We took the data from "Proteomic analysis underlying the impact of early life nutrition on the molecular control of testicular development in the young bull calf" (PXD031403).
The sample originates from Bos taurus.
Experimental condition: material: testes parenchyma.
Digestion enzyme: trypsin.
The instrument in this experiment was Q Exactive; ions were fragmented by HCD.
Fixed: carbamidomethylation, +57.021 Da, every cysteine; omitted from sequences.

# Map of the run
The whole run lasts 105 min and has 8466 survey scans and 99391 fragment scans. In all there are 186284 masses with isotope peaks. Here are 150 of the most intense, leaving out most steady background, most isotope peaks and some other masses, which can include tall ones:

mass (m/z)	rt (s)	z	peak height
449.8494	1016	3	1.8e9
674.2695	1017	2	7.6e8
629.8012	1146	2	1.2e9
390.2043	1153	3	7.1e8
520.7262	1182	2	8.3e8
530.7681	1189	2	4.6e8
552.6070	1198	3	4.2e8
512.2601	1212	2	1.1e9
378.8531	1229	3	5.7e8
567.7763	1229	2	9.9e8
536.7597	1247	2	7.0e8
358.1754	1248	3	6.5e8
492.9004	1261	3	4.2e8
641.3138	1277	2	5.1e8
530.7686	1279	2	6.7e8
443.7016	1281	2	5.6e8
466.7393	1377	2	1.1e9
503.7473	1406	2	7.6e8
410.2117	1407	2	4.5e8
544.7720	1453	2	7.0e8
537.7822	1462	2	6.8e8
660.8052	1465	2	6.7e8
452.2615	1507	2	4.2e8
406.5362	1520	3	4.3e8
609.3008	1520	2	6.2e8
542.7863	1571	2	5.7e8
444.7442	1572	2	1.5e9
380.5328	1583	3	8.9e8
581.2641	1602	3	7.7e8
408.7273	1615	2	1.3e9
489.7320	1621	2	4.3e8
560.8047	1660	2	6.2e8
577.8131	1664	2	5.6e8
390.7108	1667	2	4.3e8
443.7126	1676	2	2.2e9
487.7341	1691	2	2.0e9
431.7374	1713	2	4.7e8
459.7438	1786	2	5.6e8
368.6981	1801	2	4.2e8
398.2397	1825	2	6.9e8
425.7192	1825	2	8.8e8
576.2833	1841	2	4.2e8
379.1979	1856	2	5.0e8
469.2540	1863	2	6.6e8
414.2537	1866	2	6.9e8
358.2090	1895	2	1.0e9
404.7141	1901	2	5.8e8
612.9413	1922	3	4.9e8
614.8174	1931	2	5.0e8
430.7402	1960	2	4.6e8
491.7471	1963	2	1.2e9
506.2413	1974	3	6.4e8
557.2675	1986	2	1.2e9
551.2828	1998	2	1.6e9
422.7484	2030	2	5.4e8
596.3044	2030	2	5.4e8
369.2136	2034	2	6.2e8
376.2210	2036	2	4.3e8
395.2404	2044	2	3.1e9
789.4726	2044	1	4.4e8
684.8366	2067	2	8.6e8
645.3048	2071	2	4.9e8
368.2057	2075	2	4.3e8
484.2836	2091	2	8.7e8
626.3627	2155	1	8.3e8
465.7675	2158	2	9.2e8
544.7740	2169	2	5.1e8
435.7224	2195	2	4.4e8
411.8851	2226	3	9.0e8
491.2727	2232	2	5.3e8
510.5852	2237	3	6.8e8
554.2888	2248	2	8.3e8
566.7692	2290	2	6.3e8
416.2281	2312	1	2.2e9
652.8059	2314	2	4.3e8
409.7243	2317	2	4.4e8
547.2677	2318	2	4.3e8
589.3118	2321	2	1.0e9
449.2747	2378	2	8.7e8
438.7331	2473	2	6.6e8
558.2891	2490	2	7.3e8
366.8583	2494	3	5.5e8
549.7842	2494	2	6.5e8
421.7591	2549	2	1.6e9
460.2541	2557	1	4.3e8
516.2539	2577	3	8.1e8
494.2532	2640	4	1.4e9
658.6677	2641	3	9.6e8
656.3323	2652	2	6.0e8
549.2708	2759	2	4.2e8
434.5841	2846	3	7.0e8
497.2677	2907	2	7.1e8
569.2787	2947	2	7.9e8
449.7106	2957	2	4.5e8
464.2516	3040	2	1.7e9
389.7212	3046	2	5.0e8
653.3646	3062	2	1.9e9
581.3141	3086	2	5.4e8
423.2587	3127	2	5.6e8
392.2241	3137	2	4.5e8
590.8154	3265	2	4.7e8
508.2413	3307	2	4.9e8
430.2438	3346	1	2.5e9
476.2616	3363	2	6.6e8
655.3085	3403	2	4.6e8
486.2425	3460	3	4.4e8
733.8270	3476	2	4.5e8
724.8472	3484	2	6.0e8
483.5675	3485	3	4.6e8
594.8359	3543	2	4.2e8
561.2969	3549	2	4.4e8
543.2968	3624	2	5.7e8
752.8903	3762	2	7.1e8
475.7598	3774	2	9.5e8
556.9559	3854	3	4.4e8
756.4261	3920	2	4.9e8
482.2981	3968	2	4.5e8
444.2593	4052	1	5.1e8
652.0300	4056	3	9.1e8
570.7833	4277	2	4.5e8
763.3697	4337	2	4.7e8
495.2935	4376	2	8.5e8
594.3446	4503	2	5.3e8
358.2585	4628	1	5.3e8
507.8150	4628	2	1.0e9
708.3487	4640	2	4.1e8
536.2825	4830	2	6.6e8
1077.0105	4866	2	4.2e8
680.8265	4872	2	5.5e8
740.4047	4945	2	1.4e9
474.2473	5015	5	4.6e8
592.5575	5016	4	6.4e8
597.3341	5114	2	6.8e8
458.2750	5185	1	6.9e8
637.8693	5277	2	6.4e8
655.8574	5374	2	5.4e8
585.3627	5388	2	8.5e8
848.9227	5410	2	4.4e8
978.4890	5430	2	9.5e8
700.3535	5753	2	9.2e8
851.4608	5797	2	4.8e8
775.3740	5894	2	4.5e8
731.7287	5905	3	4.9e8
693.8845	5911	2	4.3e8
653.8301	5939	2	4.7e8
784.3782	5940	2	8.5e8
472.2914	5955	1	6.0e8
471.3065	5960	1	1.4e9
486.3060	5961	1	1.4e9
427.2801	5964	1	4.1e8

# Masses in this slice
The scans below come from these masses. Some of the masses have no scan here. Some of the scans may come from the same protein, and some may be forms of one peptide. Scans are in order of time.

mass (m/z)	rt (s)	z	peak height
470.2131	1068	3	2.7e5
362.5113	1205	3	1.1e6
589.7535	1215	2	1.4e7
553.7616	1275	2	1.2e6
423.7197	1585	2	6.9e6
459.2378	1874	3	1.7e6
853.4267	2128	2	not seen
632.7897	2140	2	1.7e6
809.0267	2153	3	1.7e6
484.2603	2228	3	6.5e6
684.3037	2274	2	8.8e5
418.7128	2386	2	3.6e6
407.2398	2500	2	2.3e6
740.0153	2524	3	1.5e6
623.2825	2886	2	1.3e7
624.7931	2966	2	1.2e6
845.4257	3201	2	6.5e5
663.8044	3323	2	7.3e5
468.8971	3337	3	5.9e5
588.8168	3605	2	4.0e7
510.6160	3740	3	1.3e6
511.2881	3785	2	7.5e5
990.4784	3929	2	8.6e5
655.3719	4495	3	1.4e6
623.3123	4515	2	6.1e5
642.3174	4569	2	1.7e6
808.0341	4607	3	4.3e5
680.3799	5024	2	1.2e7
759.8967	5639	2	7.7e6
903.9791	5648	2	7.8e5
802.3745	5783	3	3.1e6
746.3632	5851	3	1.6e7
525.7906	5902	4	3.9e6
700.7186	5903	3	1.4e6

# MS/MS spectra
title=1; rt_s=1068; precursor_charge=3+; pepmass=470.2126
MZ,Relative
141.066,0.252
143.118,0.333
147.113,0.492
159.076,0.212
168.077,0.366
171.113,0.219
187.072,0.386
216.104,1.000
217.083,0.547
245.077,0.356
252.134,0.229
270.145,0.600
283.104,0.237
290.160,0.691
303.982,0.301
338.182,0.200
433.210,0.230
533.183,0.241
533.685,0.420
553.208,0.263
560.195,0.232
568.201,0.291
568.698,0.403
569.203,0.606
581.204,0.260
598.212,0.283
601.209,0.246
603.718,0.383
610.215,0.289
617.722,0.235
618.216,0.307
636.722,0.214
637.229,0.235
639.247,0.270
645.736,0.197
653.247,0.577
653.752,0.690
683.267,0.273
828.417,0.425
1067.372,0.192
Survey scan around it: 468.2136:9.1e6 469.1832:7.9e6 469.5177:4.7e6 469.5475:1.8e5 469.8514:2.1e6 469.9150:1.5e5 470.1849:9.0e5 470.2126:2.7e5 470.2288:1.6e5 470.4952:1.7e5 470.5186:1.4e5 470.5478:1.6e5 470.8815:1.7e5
Proposed peptides:
- DEIKQEEETCK - about even, 60%
- something unlisted - about even, 40%
Matched peaks: 147.113 -> y1, 217.083 -> a2, 245.077 -> b2

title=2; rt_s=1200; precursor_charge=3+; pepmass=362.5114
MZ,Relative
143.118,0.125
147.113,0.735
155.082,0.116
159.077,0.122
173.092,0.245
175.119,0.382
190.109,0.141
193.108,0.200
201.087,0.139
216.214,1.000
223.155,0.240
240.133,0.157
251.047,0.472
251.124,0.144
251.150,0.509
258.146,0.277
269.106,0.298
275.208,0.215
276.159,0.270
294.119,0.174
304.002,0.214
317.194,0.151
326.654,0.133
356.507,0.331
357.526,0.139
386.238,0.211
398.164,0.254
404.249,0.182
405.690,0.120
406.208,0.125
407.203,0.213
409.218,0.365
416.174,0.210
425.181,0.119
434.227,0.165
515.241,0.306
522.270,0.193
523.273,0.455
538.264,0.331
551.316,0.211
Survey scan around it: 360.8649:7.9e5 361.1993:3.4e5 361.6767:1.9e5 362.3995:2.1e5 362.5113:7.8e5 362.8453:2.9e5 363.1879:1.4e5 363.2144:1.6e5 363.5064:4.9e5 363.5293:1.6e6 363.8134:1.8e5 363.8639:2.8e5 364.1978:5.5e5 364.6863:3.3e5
Proposed peptides:
- HMFVHTGEK - almost certain, 98%
Matched peaks: 147.113 -> y1, 258.146 -> y2-H2O, 269.106 -> b2, 276.159 -> y2, 326.654 -> b5^2+, 356.507 -> prec-H2O^3+, 398.164 -> b3-H2O, 405.690 -> b7^2+, 409.218 -> y7^2+, 416.174 -> b3, 425.181 -> internal HTGE, 434.227 -> y4, 515.241 -> b4

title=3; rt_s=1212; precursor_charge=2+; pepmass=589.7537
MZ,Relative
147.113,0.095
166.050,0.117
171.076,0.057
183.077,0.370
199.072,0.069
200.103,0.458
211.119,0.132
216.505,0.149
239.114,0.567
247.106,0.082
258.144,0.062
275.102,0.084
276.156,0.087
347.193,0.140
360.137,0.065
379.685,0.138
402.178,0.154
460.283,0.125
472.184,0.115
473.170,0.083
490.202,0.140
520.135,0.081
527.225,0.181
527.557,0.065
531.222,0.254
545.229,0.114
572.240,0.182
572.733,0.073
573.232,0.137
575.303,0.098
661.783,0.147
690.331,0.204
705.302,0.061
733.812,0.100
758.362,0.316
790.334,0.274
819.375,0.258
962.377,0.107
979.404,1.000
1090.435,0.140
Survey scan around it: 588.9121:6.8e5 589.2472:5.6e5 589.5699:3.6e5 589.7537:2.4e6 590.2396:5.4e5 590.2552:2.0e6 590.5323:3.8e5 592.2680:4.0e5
Proposed peptides:
- AQCEDDLAEK - almost certain, 99%
Matched peaks: 147.113 -> y1, 183.077 -> b2-NH3, 200.103 -> b2, 258.144 -> y2-H2O, 276.156 -> y2, 347.193 -> y3, 360.137 -> b3, 490.202 -> y8^2+, 520.135 -> internal CEDD, 545.229 -> y9-H2O^2+, 575.303 -> y5, 690.331 -> y6, 819.375 -> y7, 962.377 -> y8-NH3, 979.404 -> y8, 1090.435 -> y9-NH3

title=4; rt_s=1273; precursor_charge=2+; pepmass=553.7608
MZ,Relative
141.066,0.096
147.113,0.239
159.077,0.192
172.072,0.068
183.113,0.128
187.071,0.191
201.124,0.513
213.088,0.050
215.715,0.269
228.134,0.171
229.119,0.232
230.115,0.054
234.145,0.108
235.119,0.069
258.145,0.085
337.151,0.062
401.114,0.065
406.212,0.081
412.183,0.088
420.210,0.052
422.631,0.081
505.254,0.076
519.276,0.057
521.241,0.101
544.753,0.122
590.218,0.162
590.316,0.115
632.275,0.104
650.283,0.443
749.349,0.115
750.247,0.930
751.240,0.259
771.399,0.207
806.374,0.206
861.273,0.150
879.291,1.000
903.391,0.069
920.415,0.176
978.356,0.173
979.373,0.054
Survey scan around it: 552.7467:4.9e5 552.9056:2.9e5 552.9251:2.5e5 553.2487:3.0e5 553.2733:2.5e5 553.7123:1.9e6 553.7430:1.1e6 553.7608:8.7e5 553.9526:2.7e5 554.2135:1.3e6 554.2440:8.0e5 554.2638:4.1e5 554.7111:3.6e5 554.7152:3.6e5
Proposed peptides:
- QECVAVADSK - highly likely, 90%
Matched peaks: 147.113 -> y1, 230.115 -> a2, 234.145 -> y2, 401.114 -> b3-NH3, 420.210 -> y4, 519.276 -> y5, 544.753 -> prec-H2O^2+, 590.316 -> y6

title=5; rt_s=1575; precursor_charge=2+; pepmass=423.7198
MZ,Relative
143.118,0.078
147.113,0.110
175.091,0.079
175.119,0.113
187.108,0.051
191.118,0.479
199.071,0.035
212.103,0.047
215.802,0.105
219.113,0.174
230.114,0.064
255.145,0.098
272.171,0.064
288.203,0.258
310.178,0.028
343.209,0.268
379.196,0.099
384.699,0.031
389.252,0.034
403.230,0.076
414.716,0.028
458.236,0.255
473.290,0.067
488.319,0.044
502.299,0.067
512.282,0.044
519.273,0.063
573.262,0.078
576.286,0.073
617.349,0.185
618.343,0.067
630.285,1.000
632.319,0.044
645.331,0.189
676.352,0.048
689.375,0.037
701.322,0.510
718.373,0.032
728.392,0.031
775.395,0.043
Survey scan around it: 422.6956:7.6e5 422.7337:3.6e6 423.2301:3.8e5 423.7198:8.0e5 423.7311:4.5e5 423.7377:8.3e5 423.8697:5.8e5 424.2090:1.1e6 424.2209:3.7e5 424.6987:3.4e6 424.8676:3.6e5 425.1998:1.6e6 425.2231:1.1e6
Proposed peptides:
- AGTDVDLR - almost certain, 99%
Matched peaks: 175.119 -> y1, 212.103 -> b3-H2O, 230.114 -> b3, 288.203 -> y2, 379.196 -> y7-H2O^2+, 403.230 -> y3, 414.716 -> prec-H2O^2+, 502.299 -> y4, 718.373 -> y6, 775.395 -> y7

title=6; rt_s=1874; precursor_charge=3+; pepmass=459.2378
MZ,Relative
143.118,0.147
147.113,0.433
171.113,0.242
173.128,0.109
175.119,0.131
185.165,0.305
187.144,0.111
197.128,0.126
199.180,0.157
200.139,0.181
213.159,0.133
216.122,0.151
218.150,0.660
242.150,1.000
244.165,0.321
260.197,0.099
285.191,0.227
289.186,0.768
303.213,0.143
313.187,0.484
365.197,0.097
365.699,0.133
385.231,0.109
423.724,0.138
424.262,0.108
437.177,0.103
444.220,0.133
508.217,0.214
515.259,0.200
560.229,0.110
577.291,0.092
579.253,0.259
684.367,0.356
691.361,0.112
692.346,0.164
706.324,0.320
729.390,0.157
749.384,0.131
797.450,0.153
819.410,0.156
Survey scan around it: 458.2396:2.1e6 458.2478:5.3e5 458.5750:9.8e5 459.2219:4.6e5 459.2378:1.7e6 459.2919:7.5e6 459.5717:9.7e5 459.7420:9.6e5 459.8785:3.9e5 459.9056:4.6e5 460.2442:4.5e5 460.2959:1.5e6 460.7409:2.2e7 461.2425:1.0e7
Proposed peptides:
- LIRDEGLAAM[+15.9949]DR - highly likely, 90%
Matched peaks: 175.119 -> y1, 199.180 -> a2, 437.177 -> y3, 444.220 -> y4-CH4SO, 508.217 -> y4, 515.259 -> y5-CH4SO, 579.253 -> y5, 684.367 -> b6, 797.450 -> b7

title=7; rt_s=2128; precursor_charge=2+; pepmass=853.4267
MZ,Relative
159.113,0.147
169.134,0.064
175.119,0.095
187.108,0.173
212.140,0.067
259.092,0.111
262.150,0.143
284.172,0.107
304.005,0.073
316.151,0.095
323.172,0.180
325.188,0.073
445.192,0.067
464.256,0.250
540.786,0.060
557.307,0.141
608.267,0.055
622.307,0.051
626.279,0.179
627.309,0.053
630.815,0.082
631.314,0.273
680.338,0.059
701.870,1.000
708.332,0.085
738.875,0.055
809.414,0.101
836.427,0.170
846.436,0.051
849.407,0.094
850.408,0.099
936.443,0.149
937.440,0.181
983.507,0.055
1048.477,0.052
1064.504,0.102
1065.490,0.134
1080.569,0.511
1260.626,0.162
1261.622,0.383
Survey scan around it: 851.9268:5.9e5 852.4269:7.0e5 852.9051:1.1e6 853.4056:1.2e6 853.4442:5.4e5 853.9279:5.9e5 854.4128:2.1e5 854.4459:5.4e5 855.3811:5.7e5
Proposed peptides:
- SSEPPQPPVTEPANAGK - highly likely, 90%
Matched peaks: 187.108 -> y2-NH3, 323.172 -> internal PPQ, 540.786 -> y11^2+, 557.307 -> y6, 608.267 -> b6-H2O, 626.279 -> b6, 701.870 -> y14^2+, 983.507 -> y10, 1080.569 -> y11

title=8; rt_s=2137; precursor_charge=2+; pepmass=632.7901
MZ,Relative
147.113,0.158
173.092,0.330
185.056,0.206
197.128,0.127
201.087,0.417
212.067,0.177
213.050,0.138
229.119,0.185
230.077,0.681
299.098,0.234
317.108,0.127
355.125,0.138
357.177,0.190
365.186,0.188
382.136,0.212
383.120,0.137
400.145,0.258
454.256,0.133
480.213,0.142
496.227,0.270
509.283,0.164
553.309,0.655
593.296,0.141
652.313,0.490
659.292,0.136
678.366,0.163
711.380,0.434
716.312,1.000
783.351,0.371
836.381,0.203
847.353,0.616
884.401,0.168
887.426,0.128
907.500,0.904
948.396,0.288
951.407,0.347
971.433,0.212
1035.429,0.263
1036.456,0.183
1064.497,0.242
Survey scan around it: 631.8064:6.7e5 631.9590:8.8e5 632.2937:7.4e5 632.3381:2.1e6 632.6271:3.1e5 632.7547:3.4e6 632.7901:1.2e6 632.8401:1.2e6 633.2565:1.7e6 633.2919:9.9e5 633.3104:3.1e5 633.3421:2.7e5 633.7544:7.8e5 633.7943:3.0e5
Proposed peptides:
- AELDNELM[+15.9949]EGK - almost certain, 99%
Matched peaks: 147.113 -> y1, 173.092 -> a2, 201.087 -> b2, 480.213 -> y4, 593.296 -> y5, 836.381 -> y7, 951.407 -> y8, 1064.497 -> y9
Likely co-fragmented peptide: DNSTMGYMM[+15.9949]AK/2 at m/z 632.75, with 230.077 -> b2, 317.108 -> b3, 365.186 -> y3, 496.227 -> y4, 659.292 -> y5, 716.312 -> y6, 847.353 -> y7, 948.396 -> y8, 1035.429 -> y9

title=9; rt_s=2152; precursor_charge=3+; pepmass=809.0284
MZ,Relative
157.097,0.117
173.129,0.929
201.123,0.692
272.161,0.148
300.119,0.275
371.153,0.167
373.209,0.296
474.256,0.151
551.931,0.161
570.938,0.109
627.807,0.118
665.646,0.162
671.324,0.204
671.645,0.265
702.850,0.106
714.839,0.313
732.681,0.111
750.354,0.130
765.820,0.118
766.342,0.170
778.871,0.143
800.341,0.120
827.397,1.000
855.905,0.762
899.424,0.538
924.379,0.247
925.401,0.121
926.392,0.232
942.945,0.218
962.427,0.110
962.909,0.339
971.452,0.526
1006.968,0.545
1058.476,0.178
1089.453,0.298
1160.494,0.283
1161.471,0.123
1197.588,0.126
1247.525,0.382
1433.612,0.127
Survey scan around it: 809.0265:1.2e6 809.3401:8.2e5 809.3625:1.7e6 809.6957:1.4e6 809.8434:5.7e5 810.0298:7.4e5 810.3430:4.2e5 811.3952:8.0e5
Proposed peptides:
- KVEEEQEADVEDVSEEESESK with an M+1 precursor - about even, 60%
- something unlisted - about even, 40%
Matched peaks: 924.379 -> y8, 926.392 -> b8-NH3, 1058.476 -> b9

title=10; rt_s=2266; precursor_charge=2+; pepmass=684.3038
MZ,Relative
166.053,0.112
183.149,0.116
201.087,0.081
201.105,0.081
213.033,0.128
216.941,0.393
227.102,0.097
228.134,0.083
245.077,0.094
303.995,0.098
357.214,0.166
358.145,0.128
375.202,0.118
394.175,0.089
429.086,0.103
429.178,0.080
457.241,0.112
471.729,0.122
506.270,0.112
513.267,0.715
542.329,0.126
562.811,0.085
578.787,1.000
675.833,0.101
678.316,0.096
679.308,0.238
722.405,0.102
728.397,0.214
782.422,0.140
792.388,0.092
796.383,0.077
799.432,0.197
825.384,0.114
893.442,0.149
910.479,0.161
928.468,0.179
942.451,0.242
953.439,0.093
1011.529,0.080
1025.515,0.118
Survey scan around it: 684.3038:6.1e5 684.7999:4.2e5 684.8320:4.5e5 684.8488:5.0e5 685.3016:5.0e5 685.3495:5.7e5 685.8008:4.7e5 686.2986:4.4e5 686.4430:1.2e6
Proposed peptides:
- ESEETLGDISCK - highly likely, 90%
Matched peaks: 394.175 -> y3, 679.308 -> y6, 792.388 -> y7, 893.442 -> y8

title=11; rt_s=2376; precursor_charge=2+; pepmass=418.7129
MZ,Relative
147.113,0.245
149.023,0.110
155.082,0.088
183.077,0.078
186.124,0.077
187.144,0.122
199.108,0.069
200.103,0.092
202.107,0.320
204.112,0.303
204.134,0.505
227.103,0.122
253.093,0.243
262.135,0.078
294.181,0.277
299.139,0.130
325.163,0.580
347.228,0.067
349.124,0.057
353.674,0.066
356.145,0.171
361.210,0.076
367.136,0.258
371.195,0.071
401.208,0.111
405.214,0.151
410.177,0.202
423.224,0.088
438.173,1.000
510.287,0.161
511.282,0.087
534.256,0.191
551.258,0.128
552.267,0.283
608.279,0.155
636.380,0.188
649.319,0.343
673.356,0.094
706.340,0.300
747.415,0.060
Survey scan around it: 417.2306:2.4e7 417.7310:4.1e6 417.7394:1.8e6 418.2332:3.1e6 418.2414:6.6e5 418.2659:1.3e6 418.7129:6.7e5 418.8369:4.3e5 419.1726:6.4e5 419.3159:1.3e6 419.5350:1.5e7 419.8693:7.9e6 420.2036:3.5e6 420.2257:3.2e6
Proposed peptides: no reliable match
Several fragments fit a peptide of similar m/z: DHGGALGPEEFK/3 at m/z 419.53, with 147.113 -> y1, 253.093 -> b2, 294.181 -> y2, 367.136 -> b4, 423.224 -> y3, 438.173 -> b5, 551.258 -> b6, 552.267 -> y4, 608.279 -> b7, 649.319 -> y5, 706.340 -> y6

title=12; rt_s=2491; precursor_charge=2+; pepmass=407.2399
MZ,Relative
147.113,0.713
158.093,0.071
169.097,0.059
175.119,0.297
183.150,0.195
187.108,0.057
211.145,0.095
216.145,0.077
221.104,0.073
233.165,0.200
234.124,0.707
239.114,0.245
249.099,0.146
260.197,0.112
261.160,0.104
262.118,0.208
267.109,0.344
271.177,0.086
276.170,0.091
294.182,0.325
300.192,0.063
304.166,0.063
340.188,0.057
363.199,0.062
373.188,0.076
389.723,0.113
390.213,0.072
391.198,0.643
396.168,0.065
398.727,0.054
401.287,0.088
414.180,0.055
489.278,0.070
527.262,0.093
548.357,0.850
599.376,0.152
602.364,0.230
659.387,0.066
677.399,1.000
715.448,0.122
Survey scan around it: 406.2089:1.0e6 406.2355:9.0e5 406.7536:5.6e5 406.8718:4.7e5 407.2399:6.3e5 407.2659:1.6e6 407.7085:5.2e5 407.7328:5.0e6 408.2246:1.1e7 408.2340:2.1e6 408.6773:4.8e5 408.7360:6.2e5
Proposed peptides:
- VDPEILK - highly likely, 90%
Matched peaks: 147.113 -> y1, 187.108 -> a2, 260.197 -> y2, 300.192 -> y5^2+, 398.727 -> prec-NH3^2+, 599.376 -> y5

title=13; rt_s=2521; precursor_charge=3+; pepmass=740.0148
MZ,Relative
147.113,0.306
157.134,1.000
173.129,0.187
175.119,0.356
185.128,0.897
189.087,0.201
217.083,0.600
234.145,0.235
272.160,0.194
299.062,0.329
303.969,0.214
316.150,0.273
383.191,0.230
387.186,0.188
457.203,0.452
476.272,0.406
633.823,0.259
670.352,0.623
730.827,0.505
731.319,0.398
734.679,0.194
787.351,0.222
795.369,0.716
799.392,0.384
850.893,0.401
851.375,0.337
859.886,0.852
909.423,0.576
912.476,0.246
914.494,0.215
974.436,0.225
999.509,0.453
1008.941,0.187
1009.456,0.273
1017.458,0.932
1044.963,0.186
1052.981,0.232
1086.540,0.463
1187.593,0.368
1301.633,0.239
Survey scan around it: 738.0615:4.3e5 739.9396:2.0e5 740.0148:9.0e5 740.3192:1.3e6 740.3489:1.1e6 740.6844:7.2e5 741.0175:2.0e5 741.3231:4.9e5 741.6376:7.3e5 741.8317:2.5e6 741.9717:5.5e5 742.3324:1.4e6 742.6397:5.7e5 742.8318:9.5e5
Proposed peptides:
- LASEVECQNTSSLEGHSLEK - almost certain, 99%
Matched peaks: 147.113 -> y1, 157.134 -> a2, 185.128 -> b2, 189.087 -> internal TS, 217.083 -> internal SE, 272.160 -> b3, 316.150 -> internal SEV, 383.191 -> b4-H2O, 387.186 -> internal ASEV, 476.272 -> y4, 670.352 -> y6, 795.369 -> y14^2+, 799.392 -> y7, 851.375 -> y15-NH3^2+, 859.886 -> y15^2+, 909.423 -> y16^2+, 912.476 -> y8, 999.509 -> y9, 1008.941 -> y18-NH3^2+, 1017.458 -> y18^2+, 1052.981 -> y19^2+, 1086.540 -> y10, 1187.593 -> y11, 1301.633 -> y12

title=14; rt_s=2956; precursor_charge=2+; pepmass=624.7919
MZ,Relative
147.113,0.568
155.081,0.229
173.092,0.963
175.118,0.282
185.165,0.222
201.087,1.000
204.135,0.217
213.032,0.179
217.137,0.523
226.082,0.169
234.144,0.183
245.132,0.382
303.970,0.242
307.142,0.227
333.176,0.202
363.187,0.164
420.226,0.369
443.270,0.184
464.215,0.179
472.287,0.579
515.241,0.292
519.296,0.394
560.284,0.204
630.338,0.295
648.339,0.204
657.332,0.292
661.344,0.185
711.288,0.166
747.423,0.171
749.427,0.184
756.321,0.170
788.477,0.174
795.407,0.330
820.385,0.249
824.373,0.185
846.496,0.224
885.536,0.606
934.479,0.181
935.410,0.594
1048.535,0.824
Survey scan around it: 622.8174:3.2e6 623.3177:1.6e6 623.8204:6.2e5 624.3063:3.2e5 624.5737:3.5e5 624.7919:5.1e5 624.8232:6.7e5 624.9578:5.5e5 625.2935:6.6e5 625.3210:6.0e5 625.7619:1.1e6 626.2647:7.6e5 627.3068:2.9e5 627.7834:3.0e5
Against scan 8, the neutral mass is about 16.00 Da lighter. Recurring here: that scan's b2 and y1. Moved by the same mass: scan 8's y4 to 464.215, y7 to 820.385, y8 to 935.410.
Proposed peptides:
- AELDNELMEGK - almost certain, 99%
Matched peaks: 147.113 -> y1, 173.092 -> a2, 201.087 -> b2, 204.135 -> y2, 333.176 -> y3, 464.215 -> y4, 820.385 -> y7, 935.410 -> y8

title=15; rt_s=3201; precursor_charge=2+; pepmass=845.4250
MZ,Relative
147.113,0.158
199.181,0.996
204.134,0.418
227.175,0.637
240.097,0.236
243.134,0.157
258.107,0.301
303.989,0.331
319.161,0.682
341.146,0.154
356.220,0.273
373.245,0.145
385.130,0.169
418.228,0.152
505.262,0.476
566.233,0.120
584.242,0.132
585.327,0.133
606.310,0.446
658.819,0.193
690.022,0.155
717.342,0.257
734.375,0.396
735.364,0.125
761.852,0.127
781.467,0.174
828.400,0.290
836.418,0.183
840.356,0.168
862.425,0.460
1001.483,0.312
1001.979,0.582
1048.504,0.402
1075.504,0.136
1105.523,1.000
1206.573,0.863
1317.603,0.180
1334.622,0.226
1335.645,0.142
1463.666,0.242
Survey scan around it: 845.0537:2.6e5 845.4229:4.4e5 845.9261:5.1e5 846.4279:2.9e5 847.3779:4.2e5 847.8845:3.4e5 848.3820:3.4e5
Proposed peptides:
- LLEQTGWQQTSVDGK - almost certain, 99%
Matched peaks: 147.113 -> y1, 199.181 -> a2, 204.134 -> y2, 227.175 -> b2, 240.097 -> internal EQ-H2O, 243.134 -> internal LE, 258.107 -> internal EQ, 319.161 -> y3, 356.220 -> b3, 418.228 -> y4, 505.262 -> y5, 585.327 -> b5, 606.310 -> y6, 658.819 -> y12-H2O^2+, 717.342 -> y7-NH3, 734.375 -> y7, 836.418 -> prec-H2O^2+, 862.425 -> y8, 1048.504 -> y9, 1105.523 -> y10, 1206.573 -> y11, 1317.603 -> y12-NH3, 1334.622 -> y12, 1463.666 -> y13

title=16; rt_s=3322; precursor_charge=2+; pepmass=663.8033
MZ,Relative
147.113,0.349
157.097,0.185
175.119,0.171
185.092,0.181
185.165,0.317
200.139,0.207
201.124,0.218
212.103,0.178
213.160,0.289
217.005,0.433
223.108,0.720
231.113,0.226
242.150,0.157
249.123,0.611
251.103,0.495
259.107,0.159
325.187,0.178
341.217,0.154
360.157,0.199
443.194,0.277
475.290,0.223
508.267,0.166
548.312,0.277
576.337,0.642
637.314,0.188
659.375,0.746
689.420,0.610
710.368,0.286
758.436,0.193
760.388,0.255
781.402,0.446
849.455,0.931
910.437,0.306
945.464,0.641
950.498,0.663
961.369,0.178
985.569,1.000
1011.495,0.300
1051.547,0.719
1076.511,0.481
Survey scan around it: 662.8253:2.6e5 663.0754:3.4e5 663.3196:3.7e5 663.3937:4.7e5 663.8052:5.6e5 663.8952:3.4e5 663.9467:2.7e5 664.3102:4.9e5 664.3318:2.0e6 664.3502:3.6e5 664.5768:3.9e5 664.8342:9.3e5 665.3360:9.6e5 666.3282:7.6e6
Proposed peptides:
- SYMGQDLDIER - highly likely, 90%
Matched peaks: 175.119 -> y1, 223.108 -> a2, 251.103 -> b2, 760.388 -> y6, 945.464 -> y8, 1076.511 -> y9
Likely co-fragmented peptide: EFTTCLTTAGVK/2 at m/z 664.33, with 147.113 -> y1, 475.290 -> y5, 576.337 -> y6, 689.420 -> y7, 849.455 -> y8, 950.498 -> y9, 1051.547 -> y10

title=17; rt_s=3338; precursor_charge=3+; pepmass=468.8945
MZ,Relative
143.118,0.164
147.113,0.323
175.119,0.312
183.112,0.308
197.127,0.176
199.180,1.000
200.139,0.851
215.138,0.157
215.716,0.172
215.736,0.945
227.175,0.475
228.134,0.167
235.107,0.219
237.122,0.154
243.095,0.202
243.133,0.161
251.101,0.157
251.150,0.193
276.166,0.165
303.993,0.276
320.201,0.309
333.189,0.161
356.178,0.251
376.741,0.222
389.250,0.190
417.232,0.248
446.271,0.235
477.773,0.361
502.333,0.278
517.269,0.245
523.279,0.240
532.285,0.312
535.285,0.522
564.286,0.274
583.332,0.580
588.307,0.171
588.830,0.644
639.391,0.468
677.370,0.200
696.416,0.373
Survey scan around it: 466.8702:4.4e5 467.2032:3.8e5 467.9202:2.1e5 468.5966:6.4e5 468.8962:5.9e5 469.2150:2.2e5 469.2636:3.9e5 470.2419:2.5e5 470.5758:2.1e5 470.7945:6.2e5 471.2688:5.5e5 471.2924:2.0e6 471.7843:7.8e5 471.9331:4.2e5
Proposed peptides:
- GDYDSDIHLITR - highly likely, 90%
Matched peaks: 175.119 -> y1, 276.166 -> y2, 320.201 -> y5^2+, 376.741 -> y6^2+, 389.250 -> y3, 477.773 -> y8^2+, 502.333 -> y4, 535.285 -> y9^2+, 639.391 -> y5

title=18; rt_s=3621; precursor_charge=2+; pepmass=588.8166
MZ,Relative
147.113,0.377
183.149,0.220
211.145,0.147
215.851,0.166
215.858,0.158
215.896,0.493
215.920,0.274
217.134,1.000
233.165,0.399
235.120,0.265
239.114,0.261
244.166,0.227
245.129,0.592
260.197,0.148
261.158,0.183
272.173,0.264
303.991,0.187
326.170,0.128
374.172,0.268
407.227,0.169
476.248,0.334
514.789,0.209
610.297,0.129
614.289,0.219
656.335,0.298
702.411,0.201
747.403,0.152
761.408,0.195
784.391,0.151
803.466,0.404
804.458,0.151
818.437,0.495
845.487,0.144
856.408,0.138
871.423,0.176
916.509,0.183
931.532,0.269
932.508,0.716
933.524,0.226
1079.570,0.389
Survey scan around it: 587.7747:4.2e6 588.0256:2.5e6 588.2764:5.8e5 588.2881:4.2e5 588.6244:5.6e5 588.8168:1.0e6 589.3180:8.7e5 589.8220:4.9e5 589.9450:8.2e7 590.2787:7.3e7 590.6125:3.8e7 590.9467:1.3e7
Proposed peptides:
- PFETLLSQNK - almost certain, 99%
Matched peaks: 147.113 -> y1, 217.134 -> a2, 245.129 -> b2, 261.158 -> y2, 374.172 -> b3, 476.248 -> y4, 702.411 -> y6, 803.466 -> y7, 932.508 -> y8, 1079.570 -> y9

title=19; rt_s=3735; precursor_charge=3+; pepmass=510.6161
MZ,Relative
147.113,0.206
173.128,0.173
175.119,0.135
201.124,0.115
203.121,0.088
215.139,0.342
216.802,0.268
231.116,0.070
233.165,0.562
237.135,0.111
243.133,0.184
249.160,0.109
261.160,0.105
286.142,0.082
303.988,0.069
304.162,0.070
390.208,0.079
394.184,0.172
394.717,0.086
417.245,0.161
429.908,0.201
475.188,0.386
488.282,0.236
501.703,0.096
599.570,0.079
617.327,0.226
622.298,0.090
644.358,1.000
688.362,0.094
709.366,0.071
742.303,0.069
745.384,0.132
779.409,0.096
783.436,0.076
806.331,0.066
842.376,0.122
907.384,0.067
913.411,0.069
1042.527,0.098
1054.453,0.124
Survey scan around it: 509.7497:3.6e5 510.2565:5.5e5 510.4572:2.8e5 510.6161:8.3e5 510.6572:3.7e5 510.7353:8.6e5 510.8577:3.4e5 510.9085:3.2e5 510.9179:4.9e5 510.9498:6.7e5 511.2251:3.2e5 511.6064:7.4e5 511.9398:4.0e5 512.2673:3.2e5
Proposed peptides:
- LEPERLEFVGNVK - highly likely, 90%
Matched peaks: 147.113 -> y1, 215.139 -> a2, 243.133 -> b2, 304.162 -> b5-H2O^2+, 417.245 -> y4, 429.908 -> y11^3+, 644.358 -> y11^2+
Likely co-fragmented peptide: VGGHAAEYGAEALER/3 at m/z 510.58, with 175.119 -> y1, 488.282 -> y4, 617.327 -> y5, 622.298 -> b7, 688.362 -> y6, 745.384 -> y7, 842.376 -> b9, 913.411 -> b10

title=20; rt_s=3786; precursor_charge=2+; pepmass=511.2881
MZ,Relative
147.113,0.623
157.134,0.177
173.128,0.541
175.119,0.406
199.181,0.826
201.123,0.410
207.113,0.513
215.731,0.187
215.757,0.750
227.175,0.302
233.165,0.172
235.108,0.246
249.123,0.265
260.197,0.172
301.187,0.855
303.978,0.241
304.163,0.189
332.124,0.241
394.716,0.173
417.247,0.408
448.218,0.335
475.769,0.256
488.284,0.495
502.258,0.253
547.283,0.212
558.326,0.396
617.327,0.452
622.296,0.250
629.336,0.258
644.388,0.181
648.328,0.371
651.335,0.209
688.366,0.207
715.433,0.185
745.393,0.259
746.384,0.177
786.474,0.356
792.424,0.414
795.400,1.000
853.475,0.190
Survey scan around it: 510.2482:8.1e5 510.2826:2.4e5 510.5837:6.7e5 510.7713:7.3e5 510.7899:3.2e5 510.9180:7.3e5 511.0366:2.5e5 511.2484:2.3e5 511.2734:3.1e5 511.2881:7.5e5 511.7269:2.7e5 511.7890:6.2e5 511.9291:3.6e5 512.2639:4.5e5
Proposed peptides:
- LIFTVGESR - almost certain, 99%
Matched peaks: 175.119 -> y1, 199.181 -> a2, 227.175 -> b2, 448.218 -> y4, 547.283 -> y5, 648.328 -> y6, 795.400 -> y7
Likely co-fragmented peptide: VGGHAAEYGAEALER/3 at m/z 510.58, with 304.163 -> y2, 417.247 -> y3, 488.284 -> y4, 617.327 -> y5, 622.296 -> b7, 688.366 -> y6

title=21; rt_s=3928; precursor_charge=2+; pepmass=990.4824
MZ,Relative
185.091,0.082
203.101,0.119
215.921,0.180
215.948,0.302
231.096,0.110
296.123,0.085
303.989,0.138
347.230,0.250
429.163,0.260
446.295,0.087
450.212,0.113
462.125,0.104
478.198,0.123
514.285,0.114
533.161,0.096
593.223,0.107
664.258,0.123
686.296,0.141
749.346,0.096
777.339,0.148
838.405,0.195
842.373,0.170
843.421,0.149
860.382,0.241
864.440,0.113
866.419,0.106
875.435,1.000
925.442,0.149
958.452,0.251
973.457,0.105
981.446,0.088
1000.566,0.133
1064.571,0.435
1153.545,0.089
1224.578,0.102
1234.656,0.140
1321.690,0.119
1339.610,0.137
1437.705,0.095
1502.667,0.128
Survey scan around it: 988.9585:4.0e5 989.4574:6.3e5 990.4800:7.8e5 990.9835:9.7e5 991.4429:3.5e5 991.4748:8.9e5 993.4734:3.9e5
Proposed peptides:
- TEPSEDSGISLEM[+15.9949]AAVTVK - highly likely, 90%
Matched peaks: 203.101 -> a2, 231.096 -> b2, 347.230 -> y3, 429.163 -> internal PSED, 446.295 -> y4, 864.440 -> y8, 866.419 -> y17-H2O^2+, 875.435 -> y17^2+, 1000.566 -> y10-CH4SO, 1064.571 -> y10, 1234.656 -> y12, 1321.690 -> y13

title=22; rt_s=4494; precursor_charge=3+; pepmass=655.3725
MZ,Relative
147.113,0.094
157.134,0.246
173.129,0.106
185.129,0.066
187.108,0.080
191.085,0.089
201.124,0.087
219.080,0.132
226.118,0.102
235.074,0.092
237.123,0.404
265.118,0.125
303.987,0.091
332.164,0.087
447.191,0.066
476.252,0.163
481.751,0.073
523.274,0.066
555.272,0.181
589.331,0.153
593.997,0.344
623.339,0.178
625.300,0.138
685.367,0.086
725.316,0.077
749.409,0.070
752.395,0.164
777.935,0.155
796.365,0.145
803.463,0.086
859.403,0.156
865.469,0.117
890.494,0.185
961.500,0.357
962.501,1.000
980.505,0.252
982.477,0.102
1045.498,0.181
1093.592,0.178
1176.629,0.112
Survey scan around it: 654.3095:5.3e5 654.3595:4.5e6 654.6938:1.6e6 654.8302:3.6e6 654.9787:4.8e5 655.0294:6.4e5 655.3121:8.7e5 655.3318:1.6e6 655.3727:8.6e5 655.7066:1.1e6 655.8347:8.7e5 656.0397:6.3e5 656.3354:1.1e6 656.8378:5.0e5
Compared with scan 18, the neutral mass is about 787.48 Da heavier. Shared peaks include that scan's y1, y4 and y7.
Proposed peptides:
- ALPQHLKPFETLLSQNK - highly likely, 90%
Matched peaks: 147.113 -> y1, 157.134 -> a2, 185.129 -> b2, 476.252 -> y4, 589.331 -> y5, 593.997 -> y15^3+, 623.339 -> b11-NH3^2+, 777.935 -> y13^2+, 803.463 -> y7, 890.494 -> y15^2+, 1176.629 -> y10
Likely co-fragmented peptide: M[+15.9949]ALDIEIATYR/2 at m/z 656.33, with 219.080 -> b2, 332.164 -> b3, 447.191 -> b4, 752.395 -> y6, 980.505 -> y8, 1093.592 -> y9

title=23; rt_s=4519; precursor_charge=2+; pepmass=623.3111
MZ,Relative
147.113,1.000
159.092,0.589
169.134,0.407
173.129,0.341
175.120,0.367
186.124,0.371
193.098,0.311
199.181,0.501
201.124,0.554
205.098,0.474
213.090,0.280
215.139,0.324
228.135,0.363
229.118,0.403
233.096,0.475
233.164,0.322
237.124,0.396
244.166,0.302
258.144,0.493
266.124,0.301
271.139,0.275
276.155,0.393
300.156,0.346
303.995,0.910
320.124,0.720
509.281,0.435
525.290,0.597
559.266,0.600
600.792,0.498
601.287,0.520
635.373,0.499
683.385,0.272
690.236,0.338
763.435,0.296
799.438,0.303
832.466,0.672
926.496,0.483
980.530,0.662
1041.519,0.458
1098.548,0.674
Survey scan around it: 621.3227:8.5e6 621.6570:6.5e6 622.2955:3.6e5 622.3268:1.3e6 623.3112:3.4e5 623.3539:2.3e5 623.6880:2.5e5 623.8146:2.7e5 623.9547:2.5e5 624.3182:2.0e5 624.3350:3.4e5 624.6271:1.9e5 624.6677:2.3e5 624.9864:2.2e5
Proposed peptides:
- FGDYQFLVEK - almost certain, 99%
Matched peaks: 147.113 -> y1, 205.098 -> b2, 258.144 -> y2-H2O, 276.155 -> y2, 320.124 -> b3, 635.373 -> y5, 763.435 -> y6, 926.496 -> y7, 1041.519 -> y8, 1098.548 -> y9

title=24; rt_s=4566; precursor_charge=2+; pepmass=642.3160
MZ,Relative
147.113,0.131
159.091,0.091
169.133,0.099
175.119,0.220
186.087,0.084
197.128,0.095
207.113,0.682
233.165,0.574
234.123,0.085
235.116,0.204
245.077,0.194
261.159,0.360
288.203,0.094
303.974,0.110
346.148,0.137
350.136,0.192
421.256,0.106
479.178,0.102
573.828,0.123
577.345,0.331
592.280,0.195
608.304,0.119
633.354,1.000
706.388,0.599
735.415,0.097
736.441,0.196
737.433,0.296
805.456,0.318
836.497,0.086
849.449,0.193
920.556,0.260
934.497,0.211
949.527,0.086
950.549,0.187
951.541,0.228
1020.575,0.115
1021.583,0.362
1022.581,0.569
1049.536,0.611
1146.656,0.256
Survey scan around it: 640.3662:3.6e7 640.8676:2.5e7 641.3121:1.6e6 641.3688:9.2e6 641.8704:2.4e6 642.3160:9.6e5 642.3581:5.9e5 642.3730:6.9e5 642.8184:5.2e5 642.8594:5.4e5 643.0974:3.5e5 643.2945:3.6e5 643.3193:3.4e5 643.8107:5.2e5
Proposed peptides:
- SFDEVEGVFVR - almost certain, 99%
Matched peaks: 175.119 -> y1, 207.113 -> a2, 350.136 -> b3, 421.256 -> y3, 479.178 -> b4, 577.345 -> y5, 706.388 -> y6, 805.456 -> y7, 934.497 -> y8

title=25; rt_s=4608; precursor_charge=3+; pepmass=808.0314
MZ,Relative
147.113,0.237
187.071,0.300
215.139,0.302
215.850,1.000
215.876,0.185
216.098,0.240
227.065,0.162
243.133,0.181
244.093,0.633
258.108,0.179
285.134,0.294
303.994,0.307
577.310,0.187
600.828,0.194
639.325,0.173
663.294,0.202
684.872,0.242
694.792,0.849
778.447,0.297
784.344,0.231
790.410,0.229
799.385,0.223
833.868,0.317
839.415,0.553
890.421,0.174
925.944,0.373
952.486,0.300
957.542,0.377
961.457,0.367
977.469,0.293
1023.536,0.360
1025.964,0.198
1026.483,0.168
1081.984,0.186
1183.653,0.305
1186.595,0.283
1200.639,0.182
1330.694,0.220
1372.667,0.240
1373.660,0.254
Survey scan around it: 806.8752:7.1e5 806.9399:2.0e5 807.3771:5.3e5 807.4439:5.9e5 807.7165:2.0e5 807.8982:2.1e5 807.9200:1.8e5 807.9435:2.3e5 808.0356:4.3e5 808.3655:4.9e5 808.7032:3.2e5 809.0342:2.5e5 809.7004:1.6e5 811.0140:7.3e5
Proposed peptides:
- DQQEAALVDM[+15.9949]VN[+0.9840]DGVEDLRCK - less likely, 30%
- something unlisted - more likely than not, 70%
Matched peaks: 147.113 -> y1, 216.098 -> a2, 227.065 -> b2-NH3, 244.093 -> b2, 784.344 -> y13^2+, 833.868 -> y14^2+, 890.421 -> y15^2+, 925.944 -> y16^2+, 961.457 -> y17^2+, 1025.964 -> y18^2+

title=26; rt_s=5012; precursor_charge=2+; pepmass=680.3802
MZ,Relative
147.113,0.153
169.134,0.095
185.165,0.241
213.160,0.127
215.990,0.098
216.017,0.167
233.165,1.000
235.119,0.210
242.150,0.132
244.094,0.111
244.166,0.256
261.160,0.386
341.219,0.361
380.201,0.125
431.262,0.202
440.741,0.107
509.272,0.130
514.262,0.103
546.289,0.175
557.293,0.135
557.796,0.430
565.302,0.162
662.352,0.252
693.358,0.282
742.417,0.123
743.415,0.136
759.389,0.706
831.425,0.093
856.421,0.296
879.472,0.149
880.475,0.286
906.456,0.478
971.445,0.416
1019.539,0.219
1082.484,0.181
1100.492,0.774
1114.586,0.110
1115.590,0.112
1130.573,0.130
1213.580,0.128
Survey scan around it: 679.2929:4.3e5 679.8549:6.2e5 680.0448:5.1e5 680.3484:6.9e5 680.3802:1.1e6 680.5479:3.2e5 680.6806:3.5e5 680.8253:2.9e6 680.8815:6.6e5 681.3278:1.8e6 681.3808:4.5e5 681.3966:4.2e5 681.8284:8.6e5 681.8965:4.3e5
Proposed peptides:
- LVQLFPDDTALK - highly likely, 90%
Matched peaks: 147.113 -> y1, 185.165 -> a2, 213.160 -> b2, 341.219 -> b3, 380.201 -> y7^2+, 565.302 -> y10-H2O^2+, 759.389 -> y7, 906.456 -> y8, 1019.539 -> y9, 1130.573 -> y10-NH3
Likely co-fragmented peptide: FLEDYFDGNLK/2 at m/z 680.82, with 261.160 -> b2, 431.262 -> y4, 546.289 -> y5, 693.358 -> y6, 856.421 -> y7, 971.445 -> y8, 1100.492 -> y9, 1213.580 -> y10

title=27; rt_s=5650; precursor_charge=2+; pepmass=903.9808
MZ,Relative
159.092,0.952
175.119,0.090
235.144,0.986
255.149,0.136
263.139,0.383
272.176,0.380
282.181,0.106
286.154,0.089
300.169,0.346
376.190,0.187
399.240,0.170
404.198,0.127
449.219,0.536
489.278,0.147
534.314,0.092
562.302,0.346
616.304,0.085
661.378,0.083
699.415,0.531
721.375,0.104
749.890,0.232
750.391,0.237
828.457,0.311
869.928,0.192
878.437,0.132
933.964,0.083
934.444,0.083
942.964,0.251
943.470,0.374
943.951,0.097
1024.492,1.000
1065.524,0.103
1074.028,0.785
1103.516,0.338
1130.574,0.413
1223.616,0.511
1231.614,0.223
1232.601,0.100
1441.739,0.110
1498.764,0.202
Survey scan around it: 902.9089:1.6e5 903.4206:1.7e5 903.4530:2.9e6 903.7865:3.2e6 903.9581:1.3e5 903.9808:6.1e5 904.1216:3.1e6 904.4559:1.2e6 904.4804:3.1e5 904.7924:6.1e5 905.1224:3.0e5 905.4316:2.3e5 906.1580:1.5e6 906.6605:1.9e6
Proposed peptides:
- LSVLYNEAQEELSALK - about even, 60%
- HAEVVASIKAREDEPR - less likely, 10%
- something unlisted - less likely, 30%
Matched peaks for the leading candidate: 282.181 -> b3-H2O, 616.304 -> y11^2+, 1231.614 -> y11

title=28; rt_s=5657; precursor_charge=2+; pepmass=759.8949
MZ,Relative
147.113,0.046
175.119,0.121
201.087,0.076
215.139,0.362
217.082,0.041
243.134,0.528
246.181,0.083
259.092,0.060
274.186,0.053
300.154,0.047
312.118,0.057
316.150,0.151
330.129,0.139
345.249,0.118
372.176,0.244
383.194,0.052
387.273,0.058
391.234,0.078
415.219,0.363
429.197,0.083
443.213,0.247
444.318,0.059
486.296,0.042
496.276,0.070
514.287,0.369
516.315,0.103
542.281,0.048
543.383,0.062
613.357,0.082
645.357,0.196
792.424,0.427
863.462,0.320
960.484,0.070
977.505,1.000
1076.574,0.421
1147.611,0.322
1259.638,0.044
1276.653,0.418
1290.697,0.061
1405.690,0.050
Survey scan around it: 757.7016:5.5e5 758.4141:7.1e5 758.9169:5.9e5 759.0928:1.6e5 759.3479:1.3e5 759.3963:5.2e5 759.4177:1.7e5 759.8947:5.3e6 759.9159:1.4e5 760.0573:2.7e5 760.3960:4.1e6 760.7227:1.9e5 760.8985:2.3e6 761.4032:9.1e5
Proposed peptides:
- IEEAVNAFEELVR - almost certain, 99%
Matched peaks: 175.119 -> y1, 201.087 -> internal EA, 215.139 -> a2, 243.134 -> b2, 259.092 -> internal EE, 274.186 -> y2, 300.154 -> internal EAV, 312.118 -> internal EEA-H2O, 330.129 -> internal EEA, 372.176 -> b3, 387.273 -> y3, 415.219 -> a4, 429.197 -> internal EEAV, 443.213 -> b4, 514.287 -> a5, 516.315 -> y4, 542.281 -> b5, 645.357 -> y5, 792.424 -> y6, 863.462 -> y7, 960.484 -> y8-NH3, 977.505 -> y8, 1076.574 -> y9, 1147.611 -> y10, 1276.653 -> y11, 1405.690 -> y12

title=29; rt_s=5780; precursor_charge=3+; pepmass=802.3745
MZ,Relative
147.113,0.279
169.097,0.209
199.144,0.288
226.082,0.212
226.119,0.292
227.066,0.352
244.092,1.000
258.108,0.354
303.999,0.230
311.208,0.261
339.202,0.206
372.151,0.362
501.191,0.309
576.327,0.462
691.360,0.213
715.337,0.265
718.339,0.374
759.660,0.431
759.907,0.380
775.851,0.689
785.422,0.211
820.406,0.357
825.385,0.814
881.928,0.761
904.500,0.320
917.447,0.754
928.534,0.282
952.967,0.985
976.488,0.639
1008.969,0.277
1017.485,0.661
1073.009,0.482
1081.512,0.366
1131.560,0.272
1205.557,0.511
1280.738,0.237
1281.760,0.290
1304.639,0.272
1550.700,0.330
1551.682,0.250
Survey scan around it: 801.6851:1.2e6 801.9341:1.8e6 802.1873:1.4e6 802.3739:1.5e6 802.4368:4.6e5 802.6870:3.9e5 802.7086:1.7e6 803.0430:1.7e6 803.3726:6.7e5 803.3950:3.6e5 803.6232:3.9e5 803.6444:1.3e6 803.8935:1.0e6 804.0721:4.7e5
Proposed peptides:
- DQQEAALVDMVNDGVEDLRCK - almost certain, 99%
Matched peaks: 147.113 -> y1, 226.082 -> b2-H2O, 227.066 -> b2-NH3, 244.092 -> b2, 258.108 -> internal QE, 372.151 -> b3, 501.191 -> b4, 576.327 -> y4, 691.360 -> y5, 718.339 -> y12^2+, 775.851 -> y13^2+, 820.406 -> y6, 825.385 -> y14^2+, 881.928 -> y15^2+, 917.447 -> y16^2+, 952.967 -> y17^2+, 976.488 -> y8, 1008.969 -> y18-NH3^2+, 1017.485 -> y18^2+, 1073.009 -> y19-NH3^2+, 1081.512 -> y19^2+, 1205.557 -> y10, 1304.639 -> y11, 1550.700 -> y13

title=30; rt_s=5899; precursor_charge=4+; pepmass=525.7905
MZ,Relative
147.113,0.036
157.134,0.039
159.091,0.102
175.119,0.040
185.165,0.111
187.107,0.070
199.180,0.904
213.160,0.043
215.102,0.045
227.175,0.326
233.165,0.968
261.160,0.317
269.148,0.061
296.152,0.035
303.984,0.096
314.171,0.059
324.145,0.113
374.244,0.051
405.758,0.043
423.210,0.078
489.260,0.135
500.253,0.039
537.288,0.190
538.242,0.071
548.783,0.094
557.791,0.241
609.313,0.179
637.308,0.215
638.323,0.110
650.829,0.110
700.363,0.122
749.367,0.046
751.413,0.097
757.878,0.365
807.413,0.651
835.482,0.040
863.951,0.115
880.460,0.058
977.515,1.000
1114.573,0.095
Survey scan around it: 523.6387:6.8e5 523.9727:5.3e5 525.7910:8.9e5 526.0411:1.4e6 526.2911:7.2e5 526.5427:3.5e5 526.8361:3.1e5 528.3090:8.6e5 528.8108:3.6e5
Proposed peptides:
- LIFIVDVWHPELTPHQR - almost certain, 99%
Matched peaks: 159.091 -> imm W, 175.119 -> y1, 185.165 -> internal IV-CO, 187.107 -> internal VD-CO, 199.180 -> a2, 213.160 -> internal IV, 215.102 -> internal VD, 227.175 -> b2, 233.165 -> internal IF-CO, 261.160 -> internal IF, 269.148 -> y4^2+, 296.152 -> internal WH-CO, 314.171 -> internal VDV, 324.145 -> internal WH, 374.244 -> b3, 423.210 -> y3-NH3, 489.260 -> y8^2+, 500.253 -> internal VDVW, 537.288 -> y4, 538.242 -> internal DVWH, 548.783 -> y9-H2O^2+, 557.791 -> y9^2+, 650.829 -> y10^2+, 700.363 -> y11^2+, 749.367 -> y12-NH3^2+, 751.413 -> y6, 757.878 -> y12^2+, 807.413 -> y13^2+, 863.951 -> y14^2+, 880.460 -> y7, 977.515 -> y8, 1114.573 -> y9

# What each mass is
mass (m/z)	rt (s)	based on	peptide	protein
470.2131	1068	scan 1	DEIKQEEETCK (uncertain)	RSF1, if the peptide is right
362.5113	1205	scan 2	HMFVHTGEK	ZBTB20
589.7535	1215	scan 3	AQCEDDLAEK	ASPH
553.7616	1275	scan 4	QECVAVADSK	DTX3L
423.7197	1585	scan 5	AGTDVDLR	FHOD1
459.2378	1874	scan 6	LIRDEGLAAM[+15.9949]DR	ASPH
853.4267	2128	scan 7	SSEPPQPPVTEPANAGK	GTF2I
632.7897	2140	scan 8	AELDNELM[+15.9949]EGK	PRP4K
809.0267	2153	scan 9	KVEEEQEADVEDVSEEESESK with an M+1 precursor (uncertain)	TMX1, if the peptide is right
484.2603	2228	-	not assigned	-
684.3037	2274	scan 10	ESEETLGDISCK	ZBTB20
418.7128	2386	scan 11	not assigned	-
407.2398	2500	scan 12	VDPEILK	RSF1
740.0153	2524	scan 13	LASEVECQNTSSLEGHSLEK	RSF1
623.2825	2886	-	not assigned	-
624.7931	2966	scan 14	AELDNELMEGK	PRP4K
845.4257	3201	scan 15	LLEQTGWQQTSVDGK	IRF1
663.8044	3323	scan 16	SYMGQDLDIER	IRF1
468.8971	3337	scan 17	GDYDSDIHLITR	CEP135
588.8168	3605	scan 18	PFETLLSQNK	GSTP1
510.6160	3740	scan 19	LEPERLEFVGNVK	RSF1
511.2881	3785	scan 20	LIFTVGESR	DTX3L
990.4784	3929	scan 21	TEPSEDSGISLEM[+15.9949]AAVTVK	GTF2I
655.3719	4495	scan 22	ALPQHLKPFETLLSQNK	GSTP1
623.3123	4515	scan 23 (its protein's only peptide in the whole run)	FGDYQFLVEK	TIFA (rests on one peptide)
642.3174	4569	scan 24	SFDEVEGVFVR	GIGYF2
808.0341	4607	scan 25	DQQEAALVDM[+15.9949]VN[+0.9840]DGVEDLRCK (only a guess)	GSTP1, if the peptide is right
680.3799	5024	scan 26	LVQLFPDDTALK	ASPH
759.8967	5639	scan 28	IEEAVNAFEELVR	ASPH
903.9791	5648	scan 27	LSVLYNEAQEELSALK (uncertain)	CEP135, if the peptide is right
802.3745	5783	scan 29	DQQEAALVDMVNDGVEDLRCK	GSTP1
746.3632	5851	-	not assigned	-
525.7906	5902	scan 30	LIFIVDVWHPELTPHQR	ASPH
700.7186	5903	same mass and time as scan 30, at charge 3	LIFIVDVWHPELTPHQR	ASPH

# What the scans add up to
- Scans 2 and 10: 2 peptides of Zinc finger and BTB domain-containing protein 20 (ZBTB20, A0A3Q1MWJ3). These scans cover residues 5-16 and 540-548 of its 685 residues.
- Scans 3, 6, 26, 28 and 30: 5 peptides of Aspartyl/asparaginyl beta-hydroxylase (ASPH, Q28056). These scans cover residues 353-365, 378-387, 442-453, 592-603 and 732-748 of its 754 residues.
- Scans 4 and 20: 2 peptides of E3 ubiquitin-protein ligase (DTX3L, E1BH71). These scans cover residues 306-315 and 684-692 of its 739 residues.
- Scans 7 and 21: 2 peptides of General transcription factor II-I (GTF2I, A7MB80). These scans cover residues 222-240 and 306-322 of its 978 residues.
- Scans 12, 13 and 19: 3 peptides of Remodeling and spacing factor 1 (RSF1, A0AAA9T3P5). These scans cover residues 387-399 and 679-705 of its 1473 residues. Scan 1 may belong here too.
- Scans 15 and 16: 2 peptides of Interferon regulatory factor 1 (IRF1, Q3SZP0). These scans cover residues 168-178 and 241-255 of its 322 residues.
- Scans 18, 22 and 29: 3 peptides of Glutathione S-transferase P (GSTP1, P28801). These scans cover residues 83-103 and 122-138 of its 210 residues. Scan 25 may belong here too.